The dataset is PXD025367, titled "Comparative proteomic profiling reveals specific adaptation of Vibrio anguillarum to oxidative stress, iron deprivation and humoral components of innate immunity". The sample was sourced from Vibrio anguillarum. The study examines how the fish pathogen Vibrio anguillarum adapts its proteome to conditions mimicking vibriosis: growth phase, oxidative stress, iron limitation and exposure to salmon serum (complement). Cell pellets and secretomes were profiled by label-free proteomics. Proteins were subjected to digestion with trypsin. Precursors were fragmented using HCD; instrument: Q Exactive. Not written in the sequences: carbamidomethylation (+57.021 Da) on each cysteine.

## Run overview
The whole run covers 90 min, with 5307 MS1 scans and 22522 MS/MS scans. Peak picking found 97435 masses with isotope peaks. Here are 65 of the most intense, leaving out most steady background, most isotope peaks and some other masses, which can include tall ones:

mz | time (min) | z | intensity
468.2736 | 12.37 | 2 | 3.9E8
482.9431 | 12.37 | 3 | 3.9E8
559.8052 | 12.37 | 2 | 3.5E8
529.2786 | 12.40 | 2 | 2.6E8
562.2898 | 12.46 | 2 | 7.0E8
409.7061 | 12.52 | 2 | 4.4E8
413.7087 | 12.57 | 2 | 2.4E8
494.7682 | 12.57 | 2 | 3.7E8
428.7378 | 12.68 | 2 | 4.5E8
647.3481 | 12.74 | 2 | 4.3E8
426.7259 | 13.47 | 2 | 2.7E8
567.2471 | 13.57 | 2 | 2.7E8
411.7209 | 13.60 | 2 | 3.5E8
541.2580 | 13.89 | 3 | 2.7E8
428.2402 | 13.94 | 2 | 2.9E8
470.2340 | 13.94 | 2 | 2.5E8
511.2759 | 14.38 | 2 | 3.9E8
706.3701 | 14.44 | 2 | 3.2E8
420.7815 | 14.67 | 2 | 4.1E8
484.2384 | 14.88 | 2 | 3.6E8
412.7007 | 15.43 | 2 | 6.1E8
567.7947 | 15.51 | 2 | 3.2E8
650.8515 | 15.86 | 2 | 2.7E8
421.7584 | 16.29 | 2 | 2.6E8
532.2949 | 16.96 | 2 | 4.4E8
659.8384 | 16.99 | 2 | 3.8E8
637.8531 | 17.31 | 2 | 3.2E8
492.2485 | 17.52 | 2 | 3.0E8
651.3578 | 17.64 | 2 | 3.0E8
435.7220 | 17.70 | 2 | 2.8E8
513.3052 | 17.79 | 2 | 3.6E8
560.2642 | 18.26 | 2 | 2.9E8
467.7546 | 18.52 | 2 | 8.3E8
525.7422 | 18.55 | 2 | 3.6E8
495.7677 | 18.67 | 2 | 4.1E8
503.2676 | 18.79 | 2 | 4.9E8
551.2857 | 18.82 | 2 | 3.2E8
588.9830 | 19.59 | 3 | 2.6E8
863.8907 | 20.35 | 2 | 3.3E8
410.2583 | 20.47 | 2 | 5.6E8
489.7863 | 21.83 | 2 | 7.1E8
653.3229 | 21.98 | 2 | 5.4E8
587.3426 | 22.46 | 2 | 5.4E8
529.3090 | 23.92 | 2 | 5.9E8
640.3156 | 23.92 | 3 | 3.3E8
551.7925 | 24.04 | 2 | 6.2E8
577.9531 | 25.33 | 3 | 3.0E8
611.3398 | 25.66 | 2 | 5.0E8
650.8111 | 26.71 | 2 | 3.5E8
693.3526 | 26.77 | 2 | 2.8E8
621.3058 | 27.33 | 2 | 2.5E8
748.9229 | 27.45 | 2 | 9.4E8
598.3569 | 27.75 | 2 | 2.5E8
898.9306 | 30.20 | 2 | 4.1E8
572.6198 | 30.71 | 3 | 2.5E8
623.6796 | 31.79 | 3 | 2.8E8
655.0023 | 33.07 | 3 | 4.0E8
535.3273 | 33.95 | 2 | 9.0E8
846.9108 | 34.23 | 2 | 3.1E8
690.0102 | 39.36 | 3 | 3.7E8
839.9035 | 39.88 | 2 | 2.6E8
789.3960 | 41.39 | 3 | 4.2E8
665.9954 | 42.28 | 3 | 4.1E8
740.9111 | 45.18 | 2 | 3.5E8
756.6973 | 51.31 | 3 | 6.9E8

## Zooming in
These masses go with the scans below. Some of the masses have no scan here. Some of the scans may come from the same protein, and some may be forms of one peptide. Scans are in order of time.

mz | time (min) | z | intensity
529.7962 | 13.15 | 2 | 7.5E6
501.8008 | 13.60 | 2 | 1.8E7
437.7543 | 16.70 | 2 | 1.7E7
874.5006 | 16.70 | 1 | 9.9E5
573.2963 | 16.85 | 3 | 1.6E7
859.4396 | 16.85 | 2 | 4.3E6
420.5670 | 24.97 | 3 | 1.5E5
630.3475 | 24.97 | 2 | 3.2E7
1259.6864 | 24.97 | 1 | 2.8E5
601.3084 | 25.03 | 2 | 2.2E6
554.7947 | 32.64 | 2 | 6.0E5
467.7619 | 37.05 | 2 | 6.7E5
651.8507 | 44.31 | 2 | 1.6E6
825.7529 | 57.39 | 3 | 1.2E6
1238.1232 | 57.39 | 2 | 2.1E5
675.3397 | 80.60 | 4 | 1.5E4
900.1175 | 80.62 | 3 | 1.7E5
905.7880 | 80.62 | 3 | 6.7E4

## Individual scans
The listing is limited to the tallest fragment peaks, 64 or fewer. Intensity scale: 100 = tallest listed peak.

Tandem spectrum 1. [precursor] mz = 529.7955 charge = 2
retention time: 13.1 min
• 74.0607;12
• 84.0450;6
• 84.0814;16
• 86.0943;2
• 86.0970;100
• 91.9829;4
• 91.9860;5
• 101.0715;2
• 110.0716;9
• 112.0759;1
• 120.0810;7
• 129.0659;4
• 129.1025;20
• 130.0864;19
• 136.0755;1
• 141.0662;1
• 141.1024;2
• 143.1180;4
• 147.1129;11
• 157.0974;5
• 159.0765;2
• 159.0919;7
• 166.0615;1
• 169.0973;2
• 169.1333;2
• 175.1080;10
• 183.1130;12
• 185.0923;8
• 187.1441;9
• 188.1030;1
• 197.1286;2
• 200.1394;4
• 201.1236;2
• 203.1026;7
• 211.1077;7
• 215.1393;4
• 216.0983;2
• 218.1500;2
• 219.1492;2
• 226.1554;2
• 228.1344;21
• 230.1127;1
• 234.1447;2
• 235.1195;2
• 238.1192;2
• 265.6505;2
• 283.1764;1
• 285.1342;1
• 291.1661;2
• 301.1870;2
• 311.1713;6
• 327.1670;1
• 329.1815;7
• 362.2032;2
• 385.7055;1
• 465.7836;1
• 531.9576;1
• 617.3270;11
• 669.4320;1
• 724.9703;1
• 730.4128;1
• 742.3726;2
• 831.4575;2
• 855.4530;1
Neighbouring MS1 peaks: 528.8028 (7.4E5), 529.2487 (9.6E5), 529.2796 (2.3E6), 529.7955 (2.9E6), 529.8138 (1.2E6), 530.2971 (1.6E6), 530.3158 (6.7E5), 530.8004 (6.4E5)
Call: LNTLSPAAGSK
Confidence: secure
From: Large ribosomal subunit protein uL15 (rplO, A0A191W6K4)
Peak labels: 86.0970 imm(L/I) | 228.1344 b2 | 129.1025 y1-H2O | 130.0864 y1-NH3 | 84.0814 imm(K-NH3) | 74.0607 imm(T) | 183.1130 int(LS-H2O) | 617.3270 y7 | 147.1129 y1 | 187.1441 int(TL-CO) | 185.0923 int(SP) | 211.1077 b2-NH3 | 329.1815 b3 | 311.1713 b3-H2O | 157.0974 int(SP-CO) | 215.1393 int(TL) | 200.1394 a2 | 129.0659 int(AG) | 101.0715 int(AG-CO) | 141.1024 int(PA-CO) | 216.0983 int(NT) | 169.0973 int(PA) | 291.1661 y3 | 362.2032 y4 | 301.1870 a3 | 201.1236 int(LS) | 265.6505 y6^2 | 831.4575 y9 | 197.1286 int(TL-H2O) | 234.1447 y2 | 188.1030 int(NT-CO) | 327.1670 int(SPAA) | 730.4128 y8

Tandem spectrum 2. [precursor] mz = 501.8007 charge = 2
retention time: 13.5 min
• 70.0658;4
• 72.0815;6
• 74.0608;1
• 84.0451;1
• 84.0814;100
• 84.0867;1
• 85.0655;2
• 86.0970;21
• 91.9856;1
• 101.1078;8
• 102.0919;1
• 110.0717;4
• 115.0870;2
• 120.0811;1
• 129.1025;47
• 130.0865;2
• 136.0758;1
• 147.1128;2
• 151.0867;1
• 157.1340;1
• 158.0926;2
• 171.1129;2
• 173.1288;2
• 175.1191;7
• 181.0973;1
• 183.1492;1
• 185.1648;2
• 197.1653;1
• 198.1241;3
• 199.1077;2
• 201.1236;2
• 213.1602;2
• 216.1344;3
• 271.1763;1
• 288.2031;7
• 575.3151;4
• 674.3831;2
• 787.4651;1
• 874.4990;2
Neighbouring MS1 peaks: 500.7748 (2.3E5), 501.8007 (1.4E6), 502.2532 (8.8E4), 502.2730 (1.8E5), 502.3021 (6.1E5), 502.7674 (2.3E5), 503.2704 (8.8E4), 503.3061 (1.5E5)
Call: KSLVSAEIR
Confidence: secure
From: Large ribosomal subunit protein uL15 (rplO, A0A191W6K4)
Peak labels: 84.0814 imm(K-NH3) | 86.0970 imm(L/I) | 101.1078 a1 | 288.2031 y2 | 175.1191 y1 | 72.0815 imm(V) | 575.3151 y5 | 216.1344 b2 | 198.1241 b2-H2O | 674.3831 y6 | 874.4990 y8 | 199.1077 b2-NH3 | 158.0926 y1-NH3 | 787.4651 y7 | 271.1763 y2-NH3 | 84.0451 imm(E-H2O)

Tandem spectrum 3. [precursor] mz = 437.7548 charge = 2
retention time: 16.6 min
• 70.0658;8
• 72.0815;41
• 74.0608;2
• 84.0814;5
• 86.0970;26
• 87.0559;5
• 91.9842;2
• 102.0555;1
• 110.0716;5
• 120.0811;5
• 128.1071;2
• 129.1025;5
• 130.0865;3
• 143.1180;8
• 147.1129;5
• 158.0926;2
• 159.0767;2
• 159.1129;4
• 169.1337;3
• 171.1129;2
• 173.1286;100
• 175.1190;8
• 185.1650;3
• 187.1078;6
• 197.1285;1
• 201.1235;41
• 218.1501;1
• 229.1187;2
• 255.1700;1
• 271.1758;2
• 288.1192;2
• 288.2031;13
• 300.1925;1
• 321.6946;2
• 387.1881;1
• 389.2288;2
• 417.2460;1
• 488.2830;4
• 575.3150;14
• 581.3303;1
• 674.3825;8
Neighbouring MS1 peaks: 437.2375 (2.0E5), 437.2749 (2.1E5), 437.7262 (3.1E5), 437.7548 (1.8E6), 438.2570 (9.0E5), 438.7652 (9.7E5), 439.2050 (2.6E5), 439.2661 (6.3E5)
Against scan 2, this peptide measures about 128.09 Da lighter. Recurring here: scan 2's y1, y2, y5 and y6.
Call: SLVSAEIR
Confidence: secure
From: Large ribosomal subunit protein uL15 (rplO, A0A191W6K4)
Peak labels: 173.1286 a2 | 201.1235 b2 | 72.0815 imm(V) | 86.0970 imm(L/I) | 575.3150 y5 | 288.2031 y2 | 175.1190 y1 | 674.3825 y6 | 187.1078 int(VS) | 488.2830 y4 | 159.1129 int(VS-CO) | 159.0767 int(SA) | 271.1758 y2-NH3 | 158.0926 y1-NH3 | 288.1192 int(SAE) | 300.1925 b3 | 387.1881 int(VSAE) | 102.0555 imm(E) | 417.2460 y3

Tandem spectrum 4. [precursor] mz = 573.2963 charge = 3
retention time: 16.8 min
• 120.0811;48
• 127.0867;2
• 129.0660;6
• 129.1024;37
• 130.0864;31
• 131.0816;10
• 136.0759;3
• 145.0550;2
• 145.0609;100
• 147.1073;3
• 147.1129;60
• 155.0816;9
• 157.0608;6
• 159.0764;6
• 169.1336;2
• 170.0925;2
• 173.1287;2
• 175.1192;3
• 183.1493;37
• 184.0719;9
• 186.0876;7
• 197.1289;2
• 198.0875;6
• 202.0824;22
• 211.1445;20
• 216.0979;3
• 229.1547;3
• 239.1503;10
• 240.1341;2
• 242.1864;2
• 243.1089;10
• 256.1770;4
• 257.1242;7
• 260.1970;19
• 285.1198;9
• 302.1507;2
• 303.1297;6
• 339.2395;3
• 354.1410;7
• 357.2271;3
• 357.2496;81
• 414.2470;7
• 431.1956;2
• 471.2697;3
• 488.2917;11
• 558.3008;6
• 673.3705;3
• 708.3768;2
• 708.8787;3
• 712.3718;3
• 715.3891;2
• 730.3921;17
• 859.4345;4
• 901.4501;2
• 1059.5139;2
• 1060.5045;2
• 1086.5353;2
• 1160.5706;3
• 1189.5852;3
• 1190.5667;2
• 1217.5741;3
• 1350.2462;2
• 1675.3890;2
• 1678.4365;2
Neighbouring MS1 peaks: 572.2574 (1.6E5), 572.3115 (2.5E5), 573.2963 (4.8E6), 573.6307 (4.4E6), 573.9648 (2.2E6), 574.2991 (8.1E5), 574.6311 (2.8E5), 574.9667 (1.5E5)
Call: SGGTVRPGFEGGQMPLK
Confidence: secure
From: Large ribosomal subunit protein uL15 (rplO, A0A191W6K4)
Peak labels: 145.0609 b2 | 357.2496 y3 | 147.1129 y1 | 120.0811 imm(F) | 183.1493 int(PL-CO) | 129.1024 y1-H2O | 130.0864 y1-NH3 | 202.0824 b3 | 211.1445 int(PL) | 260.1970 y2 | 730.3921 y7 | 488.2917 y4 | 243.1089 int(GGQ) | 131.0816 int(GT-CO) | 285.1198 b4-H2O | 155.0816 int(PG) | 184.0719 b3-H2O | 186.0876 int(GQ) | 414.2470 int(GTVR) | 558.3008 b6 | 303.1297 b4 | 159.0764 int(GT) | 198.0875 int(GGT-H2O) | 256.1770 int(VR) | 859.4345 b9 | 339.2395 y3-H2O | 357.2271 int(TVR) | 708.8787 y13^2+i | 673.3705 y6 | 216.0979 int(GGT) | 1160.5706 y11 | 712.3718 b8 | 708.3768 y13^2 | 302.1507 int(PGF) | 431.1956 int(PGFE) | 242.1864 y2-H2O | 127.0867 int(PG-CO)

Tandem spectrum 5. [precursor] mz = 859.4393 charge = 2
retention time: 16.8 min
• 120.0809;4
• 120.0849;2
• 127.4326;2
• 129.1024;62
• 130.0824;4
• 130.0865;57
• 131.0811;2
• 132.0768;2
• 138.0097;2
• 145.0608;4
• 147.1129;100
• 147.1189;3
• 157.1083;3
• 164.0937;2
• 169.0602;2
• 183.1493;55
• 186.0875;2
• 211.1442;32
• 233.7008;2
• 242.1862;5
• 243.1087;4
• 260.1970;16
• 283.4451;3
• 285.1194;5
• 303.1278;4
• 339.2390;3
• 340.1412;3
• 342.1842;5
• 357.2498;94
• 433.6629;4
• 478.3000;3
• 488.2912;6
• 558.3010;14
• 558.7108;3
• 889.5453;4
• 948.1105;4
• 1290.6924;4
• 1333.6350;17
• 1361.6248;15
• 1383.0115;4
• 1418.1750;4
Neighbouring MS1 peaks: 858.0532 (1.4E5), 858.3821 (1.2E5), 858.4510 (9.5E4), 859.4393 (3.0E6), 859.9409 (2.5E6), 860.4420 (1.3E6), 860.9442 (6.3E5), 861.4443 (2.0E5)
Same neutral mass as scan 4, in a different charge state and at about the same time. Shared peaks include that scan's b2, b4, b6, y1, y2, y3 and y4.
Call: SGGTVRPGFEGGQMPLK
Confidence: probable
From: Large ribosomal subunit protein uL15 (rplO, A0A191W6K4)
Peak labels: 147.1129 y1 | 357.2498 y3 | 129.1024 y1-H2O | 130.0865 y1-NH3 | 183.1493 int(PL-CO) | 211.1442 int(PL) | 1333.6350 a14 | 260.1970 y2 | 1361.6248 b14 | 558.3010 b6 | 488.2912 y4 | 342.1842 int(MPL) | 242.1862 y2-H2O | 285.1194 b4-H2O | 303.1278 b4 | 120.0809 imm(F) | 145.0608 b2 | 243.1087 int(GGQ) | 339.2390 y3-H2O | 186.0875 int(GQ)

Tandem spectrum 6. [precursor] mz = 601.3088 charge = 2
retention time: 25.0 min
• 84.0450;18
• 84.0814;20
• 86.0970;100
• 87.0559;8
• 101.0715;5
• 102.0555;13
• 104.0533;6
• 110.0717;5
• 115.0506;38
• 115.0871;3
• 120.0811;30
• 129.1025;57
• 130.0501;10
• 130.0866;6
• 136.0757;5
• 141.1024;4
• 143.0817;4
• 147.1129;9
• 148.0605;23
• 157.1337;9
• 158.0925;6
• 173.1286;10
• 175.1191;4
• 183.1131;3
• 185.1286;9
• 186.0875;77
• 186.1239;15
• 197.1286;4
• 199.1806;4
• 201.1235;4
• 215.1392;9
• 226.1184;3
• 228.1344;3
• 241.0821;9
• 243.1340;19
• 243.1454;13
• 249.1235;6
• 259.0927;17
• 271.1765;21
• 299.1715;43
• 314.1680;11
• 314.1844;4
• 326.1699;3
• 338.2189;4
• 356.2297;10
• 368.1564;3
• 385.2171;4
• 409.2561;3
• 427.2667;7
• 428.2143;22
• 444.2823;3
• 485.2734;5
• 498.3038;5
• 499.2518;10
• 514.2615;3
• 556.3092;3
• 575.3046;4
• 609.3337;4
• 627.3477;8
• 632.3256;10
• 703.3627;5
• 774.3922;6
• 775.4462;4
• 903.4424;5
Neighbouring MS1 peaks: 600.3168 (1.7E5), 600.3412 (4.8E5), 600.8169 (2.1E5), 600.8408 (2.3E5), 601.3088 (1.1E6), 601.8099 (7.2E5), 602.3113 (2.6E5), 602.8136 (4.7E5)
Call: [Carbamyl]-AAIEAAGGKIEE
Confidence: probable
From: Large ribosomal subunit protein uL15 (rplO, A0A191W6K4)
Peak labels: 86.0970 imm(L/I) | 186.0875 b2 | 299.1715 b3 | 115.0506 b1 | 148.0605 y1 | 428.2143 b4 | 271.1765 a3 | 84.0814 imm(K-NH3) | 243.1340 int(IE) | 84.0450 imm(E-H2O) | 259.0927 y2-H2O | 186.1239 int(GK) | 102.0555 imm(E) | 243.1454 int(GGK) | 356.2297 int(GGKI) | 130.0501 y1-H2O | 499.2518 b5 | 632.3256 y6 | 157.1337 int(AI-CO) | 215.1392 int(IE-CO) | 185.1286 int(AI) | 87.0559 a1 | 158.0925 a2 | 774.3922 y8 | 703.3627 y7 | 903.4424 y9 | 143.0817 int(AA) | 575.3046 y5 | 314.1844 int(AGGK) | 115.0871 int(AA-CO)

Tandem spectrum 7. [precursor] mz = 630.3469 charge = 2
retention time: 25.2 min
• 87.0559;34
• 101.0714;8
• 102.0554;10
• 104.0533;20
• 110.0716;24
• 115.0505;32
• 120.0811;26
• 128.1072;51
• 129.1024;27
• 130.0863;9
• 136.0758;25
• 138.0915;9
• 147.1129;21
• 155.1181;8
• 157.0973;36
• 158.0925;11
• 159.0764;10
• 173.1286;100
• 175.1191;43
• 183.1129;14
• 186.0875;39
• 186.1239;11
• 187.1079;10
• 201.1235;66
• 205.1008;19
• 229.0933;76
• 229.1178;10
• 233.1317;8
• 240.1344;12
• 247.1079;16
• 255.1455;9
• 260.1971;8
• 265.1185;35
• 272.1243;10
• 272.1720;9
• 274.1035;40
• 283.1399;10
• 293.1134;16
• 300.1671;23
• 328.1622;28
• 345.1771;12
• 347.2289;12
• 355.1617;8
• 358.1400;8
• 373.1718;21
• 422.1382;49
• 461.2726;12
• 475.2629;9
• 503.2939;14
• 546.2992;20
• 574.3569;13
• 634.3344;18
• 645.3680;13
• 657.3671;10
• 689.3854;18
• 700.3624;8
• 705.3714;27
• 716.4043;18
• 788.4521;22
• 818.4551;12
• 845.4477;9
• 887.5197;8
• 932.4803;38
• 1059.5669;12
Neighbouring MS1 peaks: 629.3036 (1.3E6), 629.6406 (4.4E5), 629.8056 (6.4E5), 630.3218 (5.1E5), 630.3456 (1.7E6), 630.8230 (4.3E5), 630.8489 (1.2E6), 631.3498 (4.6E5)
Call: VTGDVVDLNSLK
Confidence: secure
From: Large ribosomal subunit protein uL15 (rplO, A0A191W6K4)
Peak labels: 173.1286 a2 | 201.1235 b2 | 274.1035 int(TGD) | 87.0559 imm(N) | 129.1024 y1-H2O | 788.4521 y7 | 373.1718 b4 | 147.1129 y1 | 689.3854 y6 | 183.1129 b2-H2O | 574.3569 y5 | 1059.5669 y10 | 461.2726 y4 | 347.2289 y3 | 240.1344 b3-H2O | 345.1771 a4 | 272.1243 int(GDV) | 130.0863 y1-NH3 | 355.1617 b4-H2O | 260.1971 y2 | 887.5197 y8

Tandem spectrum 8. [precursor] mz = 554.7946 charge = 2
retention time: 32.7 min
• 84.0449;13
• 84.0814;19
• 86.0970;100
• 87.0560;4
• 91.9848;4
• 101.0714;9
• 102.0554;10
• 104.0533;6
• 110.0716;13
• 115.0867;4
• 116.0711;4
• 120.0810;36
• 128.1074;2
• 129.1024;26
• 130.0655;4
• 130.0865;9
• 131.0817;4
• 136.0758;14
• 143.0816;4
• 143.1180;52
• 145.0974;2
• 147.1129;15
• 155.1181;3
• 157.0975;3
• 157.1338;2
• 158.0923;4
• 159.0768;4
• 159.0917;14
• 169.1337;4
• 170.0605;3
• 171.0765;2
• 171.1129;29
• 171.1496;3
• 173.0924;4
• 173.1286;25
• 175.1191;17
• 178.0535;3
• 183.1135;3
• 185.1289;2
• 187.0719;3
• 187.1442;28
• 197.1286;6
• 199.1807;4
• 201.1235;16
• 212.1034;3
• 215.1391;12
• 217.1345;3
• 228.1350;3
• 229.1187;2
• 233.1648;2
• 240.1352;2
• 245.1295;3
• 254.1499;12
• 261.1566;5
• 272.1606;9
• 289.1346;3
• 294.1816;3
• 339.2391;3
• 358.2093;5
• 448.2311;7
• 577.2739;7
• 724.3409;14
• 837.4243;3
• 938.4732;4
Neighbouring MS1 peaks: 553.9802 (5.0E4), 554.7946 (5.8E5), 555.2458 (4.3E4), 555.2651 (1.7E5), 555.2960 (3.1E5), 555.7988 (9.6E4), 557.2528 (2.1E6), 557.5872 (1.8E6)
Call: AVTLFESWR
Confidence: secure
From: isochorismatase (ERJ77_04690, A0AAW4BA84)
Peak labels: 86.0970 imm(L/I) | 143.1180 a2 | 120.0810 imm(F) | 171.1129 b2 | 187.1442 int(TL-CO) | 173.1286 int(VT-CO) | 175.1191 y1 | 201.1235 int(VT) | 159.0917 imm(W) | 724.3409 y5 | 84.0449 imm(E-H2O) | 254.1499 b3-H2O | 215.1391 int(TL) | 102.0554 imm(E) | 272.1606 b3 | 448.2311 y3 | 577.2739 y4 | 197.1286 int(TL-H2O) | 158.0923 y1-NH3 | 938.4732 y7 | 837.4243 y6 | 183.1135 int(VT-H2O)

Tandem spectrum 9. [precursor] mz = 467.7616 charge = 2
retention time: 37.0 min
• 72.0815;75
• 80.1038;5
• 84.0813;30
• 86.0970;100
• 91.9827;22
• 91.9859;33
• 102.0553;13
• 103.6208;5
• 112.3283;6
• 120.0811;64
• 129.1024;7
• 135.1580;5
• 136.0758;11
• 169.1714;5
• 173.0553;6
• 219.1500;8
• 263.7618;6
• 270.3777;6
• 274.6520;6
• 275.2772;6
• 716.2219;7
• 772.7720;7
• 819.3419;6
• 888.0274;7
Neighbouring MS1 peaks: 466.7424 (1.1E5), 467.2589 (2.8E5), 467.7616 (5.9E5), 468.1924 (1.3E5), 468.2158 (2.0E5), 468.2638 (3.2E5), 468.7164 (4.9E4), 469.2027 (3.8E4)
Call: no peptide assigned

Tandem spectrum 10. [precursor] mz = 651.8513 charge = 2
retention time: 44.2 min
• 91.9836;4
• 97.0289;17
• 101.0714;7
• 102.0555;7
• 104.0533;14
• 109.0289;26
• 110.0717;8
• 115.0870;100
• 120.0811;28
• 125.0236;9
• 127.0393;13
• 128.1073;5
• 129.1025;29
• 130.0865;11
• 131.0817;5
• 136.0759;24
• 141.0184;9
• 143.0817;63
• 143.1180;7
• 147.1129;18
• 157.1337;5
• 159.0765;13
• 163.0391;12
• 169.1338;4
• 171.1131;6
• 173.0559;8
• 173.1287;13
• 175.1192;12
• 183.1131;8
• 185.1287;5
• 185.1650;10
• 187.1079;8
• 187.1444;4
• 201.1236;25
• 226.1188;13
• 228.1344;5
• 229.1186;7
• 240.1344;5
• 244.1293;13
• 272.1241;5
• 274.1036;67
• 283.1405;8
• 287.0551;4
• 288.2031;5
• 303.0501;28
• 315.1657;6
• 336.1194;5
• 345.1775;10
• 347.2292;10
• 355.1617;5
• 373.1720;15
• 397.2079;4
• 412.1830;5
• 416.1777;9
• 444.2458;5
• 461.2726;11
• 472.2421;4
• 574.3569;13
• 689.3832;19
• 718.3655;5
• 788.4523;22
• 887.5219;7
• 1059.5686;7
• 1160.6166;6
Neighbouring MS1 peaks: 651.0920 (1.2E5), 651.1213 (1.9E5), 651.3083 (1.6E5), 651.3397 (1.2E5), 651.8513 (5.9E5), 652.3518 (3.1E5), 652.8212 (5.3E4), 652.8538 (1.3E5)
Against scan 7, the neutral mass is about 43.01 Da heavier. Shared peaks include scan 7's y1, y3, y4, y5, y6, y7, y8 and y10. Moved by the same mass: scan 7's b2 to 244.1293, b4 to 416.1777.
Call: [Carbamyl]-VTGDVVDLNSLK
Confidence: probable
From: Large ribosomal subunit protein uL15 (rplO, A0A191W6K4)
Peak labels: 115.0870 a1 | 274.1036 int(TGD) | 143.0817 b1 | 129.1025 y1-H2O | 788.4523 y7 | 689.3832 y6 | 147.1129 y1 | 373.1720 int(TGDV) | 244.1293 b2 | 574.3569 y5 | 226.1188 b2-H2O | 130.0865 y1-NH3 | 461.2726 y4 | 347.2292 y3 | 416.1777 b4 | 283.1405 b3-H2O | 1059.5686 y10 | 887.5219 y8 | 1160.6166 y11 | 315.1657 int(LNS) | 444.2458 y4-NH3 | 272.1241 int(GDV)

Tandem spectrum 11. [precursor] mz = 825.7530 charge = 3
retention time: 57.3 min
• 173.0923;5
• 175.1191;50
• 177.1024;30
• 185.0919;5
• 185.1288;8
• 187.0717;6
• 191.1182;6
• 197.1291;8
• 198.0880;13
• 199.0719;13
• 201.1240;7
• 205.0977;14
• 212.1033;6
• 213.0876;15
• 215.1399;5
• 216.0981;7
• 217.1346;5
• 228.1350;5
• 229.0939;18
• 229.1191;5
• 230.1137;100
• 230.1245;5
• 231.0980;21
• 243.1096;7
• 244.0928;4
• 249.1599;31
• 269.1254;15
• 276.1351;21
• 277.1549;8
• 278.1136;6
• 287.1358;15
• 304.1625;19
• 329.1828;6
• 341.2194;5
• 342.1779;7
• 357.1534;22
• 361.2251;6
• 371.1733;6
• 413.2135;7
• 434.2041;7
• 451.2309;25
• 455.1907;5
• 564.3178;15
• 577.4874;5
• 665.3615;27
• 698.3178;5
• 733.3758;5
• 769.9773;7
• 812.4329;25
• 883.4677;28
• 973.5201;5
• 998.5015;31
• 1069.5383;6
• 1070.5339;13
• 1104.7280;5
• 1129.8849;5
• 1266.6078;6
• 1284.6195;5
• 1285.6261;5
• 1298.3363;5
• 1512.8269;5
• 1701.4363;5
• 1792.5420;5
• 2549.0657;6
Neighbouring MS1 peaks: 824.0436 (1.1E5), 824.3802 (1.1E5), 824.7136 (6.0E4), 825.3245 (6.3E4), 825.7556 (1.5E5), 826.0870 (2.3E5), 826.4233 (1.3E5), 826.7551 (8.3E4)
Call: LYNNQVLAGFAGGTADAFTLFER
Confidence: secure
From: ATP-dependent protease subunit HslV (hslV, A0A191W6T3)
Peak labels: 230.1137 int(GTA) | 175.1191 y1 | 249.1599 a2 | 998.5015 y8 | 883.4677 y7 | 665.3615 y5 | 812.4329 y6 | 451.2309 y3 | 357.1534 int(NNQ) | 276.1351 int(AGF) | 304.1625 y2 | 287.1358 y2-NH3 | 564.3178 y4 | 198.0880 int(GGT-H2O) | 277.1549 b2 | 342.1779 int(NQV) | 434.2041 y3-NH3 | 216.0981 int(GGT) | 1069.5383 y9 | 1266.6078 y12-H2O | 212.1033 int(GTA-H2O) | 341.2194 int(QVL) | 973.5201 b9 | 1285.6261 y12+i | 1284.6195 y12

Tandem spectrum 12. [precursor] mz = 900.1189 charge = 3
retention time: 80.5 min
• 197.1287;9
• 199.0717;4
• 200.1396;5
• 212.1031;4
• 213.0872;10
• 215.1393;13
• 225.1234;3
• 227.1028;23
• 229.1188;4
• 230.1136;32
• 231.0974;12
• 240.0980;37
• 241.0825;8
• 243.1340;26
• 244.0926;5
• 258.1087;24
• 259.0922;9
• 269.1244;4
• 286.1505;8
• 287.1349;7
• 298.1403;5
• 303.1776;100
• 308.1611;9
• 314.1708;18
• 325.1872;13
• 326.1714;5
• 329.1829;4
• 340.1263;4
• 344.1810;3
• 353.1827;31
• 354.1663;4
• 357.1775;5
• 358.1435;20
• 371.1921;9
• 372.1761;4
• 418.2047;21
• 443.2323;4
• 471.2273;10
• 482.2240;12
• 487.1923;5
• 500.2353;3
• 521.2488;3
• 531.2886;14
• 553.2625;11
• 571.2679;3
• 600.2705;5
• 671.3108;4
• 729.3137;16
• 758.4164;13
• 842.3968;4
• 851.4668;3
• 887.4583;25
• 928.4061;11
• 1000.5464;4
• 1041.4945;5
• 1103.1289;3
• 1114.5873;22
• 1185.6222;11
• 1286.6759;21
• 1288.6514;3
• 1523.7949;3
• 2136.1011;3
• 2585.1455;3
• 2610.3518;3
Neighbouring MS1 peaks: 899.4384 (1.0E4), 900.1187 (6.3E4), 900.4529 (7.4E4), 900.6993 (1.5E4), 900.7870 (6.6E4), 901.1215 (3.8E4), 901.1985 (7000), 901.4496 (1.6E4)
Call: EQLEAPEMIEEITANIENIIDQR
Confidence: secure
From: DUF445 domain-containing protein (PL14_11640, A0ABD4QW23)
Peak labels: 303.1776 y2 | 240.0980 b2-H2O | 230.1136 a2 | 353.1827 b3-H2O | 243.1340 int(LE) | 887.4583 y7 | 258.1087 b2 | 227.1028 int(PE) | 1114.5873 y9 | 418.2047 y3 | 1286.6759 y11 | 358.1435 int(PEM) | 314.1708 int(LEA) | 729.3137 int(PEMIEE) | 531.2886 y4 | 215.1393 int(IT) | 758.4164 y6 | 231.0974 int(EE-CO) | 482.2240 b4-H2O | 1185.6222 y10 | 928.4061 b8 | 553.2625 b5-H2O | 471.2273 int(PEMI) | 197.1287 int(IT-H2O) | 259.0922 int(EE) | 371.1921 b3 | 241.0825 b2-NH3 | 286.1505 y2-NH3 | 287.1349 int(TAN) | 326.1714 int(EIT-H2O) | 244.0926 int(EN) | 298.1403 int(EAP) | 357.1775 int(NIE) | 600.2705 int(PEMIE) | 1041.4945 b9 | 372.1761 int(IEE) | 229.1188 int(ID) | 354.1663 b3-NH3 | 269.1244 int(TAN-H2O) | 1000.5464 y8 | 571.2679 b5 | 225.1234 int(LE-H2O) | 344.1810 int(EIT) | 500.2353 b4

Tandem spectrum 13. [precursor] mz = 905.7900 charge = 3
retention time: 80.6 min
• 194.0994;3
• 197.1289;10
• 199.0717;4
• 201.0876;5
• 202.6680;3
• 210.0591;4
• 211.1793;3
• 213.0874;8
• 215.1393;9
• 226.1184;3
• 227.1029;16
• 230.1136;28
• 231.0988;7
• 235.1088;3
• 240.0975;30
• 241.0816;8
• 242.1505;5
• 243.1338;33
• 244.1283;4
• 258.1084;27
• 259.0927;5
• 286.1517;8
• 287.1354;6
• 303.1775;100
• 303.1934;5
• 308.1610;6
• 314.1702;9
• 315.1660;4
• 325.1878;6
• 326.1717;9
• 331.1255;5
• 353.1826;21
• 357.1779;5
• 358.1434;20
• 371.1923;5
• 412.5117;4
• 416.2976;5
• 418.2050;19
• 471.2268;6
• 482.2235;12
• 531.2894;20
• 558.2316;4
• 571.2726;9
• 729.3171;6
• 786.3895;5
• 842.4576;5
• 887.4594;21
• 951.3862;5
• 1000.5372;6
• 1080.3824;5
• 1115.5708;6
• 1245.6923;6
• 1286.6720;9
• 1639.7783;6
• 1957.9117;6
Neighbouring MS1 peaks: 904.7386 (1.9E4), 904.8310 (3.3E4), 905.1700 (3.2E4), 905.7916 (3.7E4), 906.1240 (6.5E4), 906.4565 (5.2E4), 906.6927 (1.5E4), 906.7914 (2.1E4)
Call: EQLEAPEM[Oxidation]IEEITANIENIIDQR picked at isotope +1
Confidence: probable
From: DUF445 domain-containing protein (PL14_11640, A0ABD4QW23)
Peak labels: 303.1775 y2 | 243.1338 int(LE) | 240.0975 b2-H2O | 230.1136 a2 | 258.1084 b2 | 353.1826 b3-H2O | 887.4594 y7 | 531.2894 y4 | 418.2050 y3 | 227.1029 int(PE) | 482.2235 b4-H2O | 197.1289 int(IT-H2O) | 1286.6720 y11 | 571.2726 b5 | 314.1702 int(LEA) | 215.1393 int(IT) | 286.1517 y2-NH3 | 241.0816 b2-NH3 | 231.0988 int(EE-CO) | 287.1354 int(TAN) | 1000.5372 y8 | 201.0876 int(EA) | 357.1779 int(NIE) | 371.1923 b3 | 242.1505 int(QL) | 259.0927 int(EE)

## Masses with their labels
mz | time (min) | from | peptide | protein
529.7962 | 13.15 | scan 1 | LNTLSPAAGSK | rplO
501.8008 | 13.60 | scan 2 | KSLVSAEIR | rplO
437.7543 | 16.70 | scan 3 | SLVSAEIR | rplO
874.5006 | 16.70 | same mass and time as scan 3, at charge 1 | SLVSAEIR | rplO
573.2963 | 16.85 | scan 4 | SGGTVRPGFEGGQMPLK | rplO
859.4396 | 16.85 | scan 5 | SGGTVRPGFEGGQMPLK | rplO
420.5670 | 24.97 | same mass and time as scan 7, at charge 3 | VTGDVVDLNSLK | rplO
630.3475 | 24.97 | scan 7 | VTGDVVDLNSLK | rplO
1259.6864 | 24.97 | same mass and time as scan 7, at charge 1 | VTGDVVDLNSLK | rplO
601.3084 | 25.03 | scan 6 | [Carbamyl]-AAIEAAGGKIEE | rplO
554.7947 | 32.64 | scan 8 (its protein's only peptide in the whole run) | AVTLFESWR | isochorismatase (A0AAW4BA84) (rests on one peptide)
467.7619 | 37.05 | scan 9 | no label | -
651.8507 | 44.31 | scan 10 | [Carbamyl]-VTGDVVDLNSLK | rplO
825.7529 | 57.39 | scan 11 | LYNNQVLAGFAGGTADAFTLFER | hslV
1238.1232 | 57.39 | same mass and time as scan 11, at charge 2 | LYNNQVLAGFAGGTADAFTLFER | hslV
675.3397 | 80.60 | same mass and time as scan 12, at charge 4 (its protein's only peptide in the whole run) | EQLEAPEMIEEITANIENIIDQR | DUF445 domain-containing protein (A0ABD4QW23) (rests on one peptide)
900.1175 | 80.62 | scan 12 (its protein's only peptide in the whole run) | EQLEAPEMIEEITANIENIIDQR | DUF445 domain-containing protein (A0ABD4QW23) (rests on one peptide)
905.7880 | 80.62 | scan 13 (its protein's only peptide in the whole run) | EQLEAPEM[Oxidation]IEEITANIENIIDQR picked at isotope +1 | DUF445 domain-containing protein (A0ABD4QW23) (rests on one peptide)

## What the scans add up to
- Scans 1, 2, 3, 4, 5, 6, 7 and 10: 6 peptides of Large ribosomal subunit protein uL15 (rplO, A0A191W6K4). These scans cover residues 3-13, 42-58, 70-78, 85-96 and 133-144 of its 144 residues.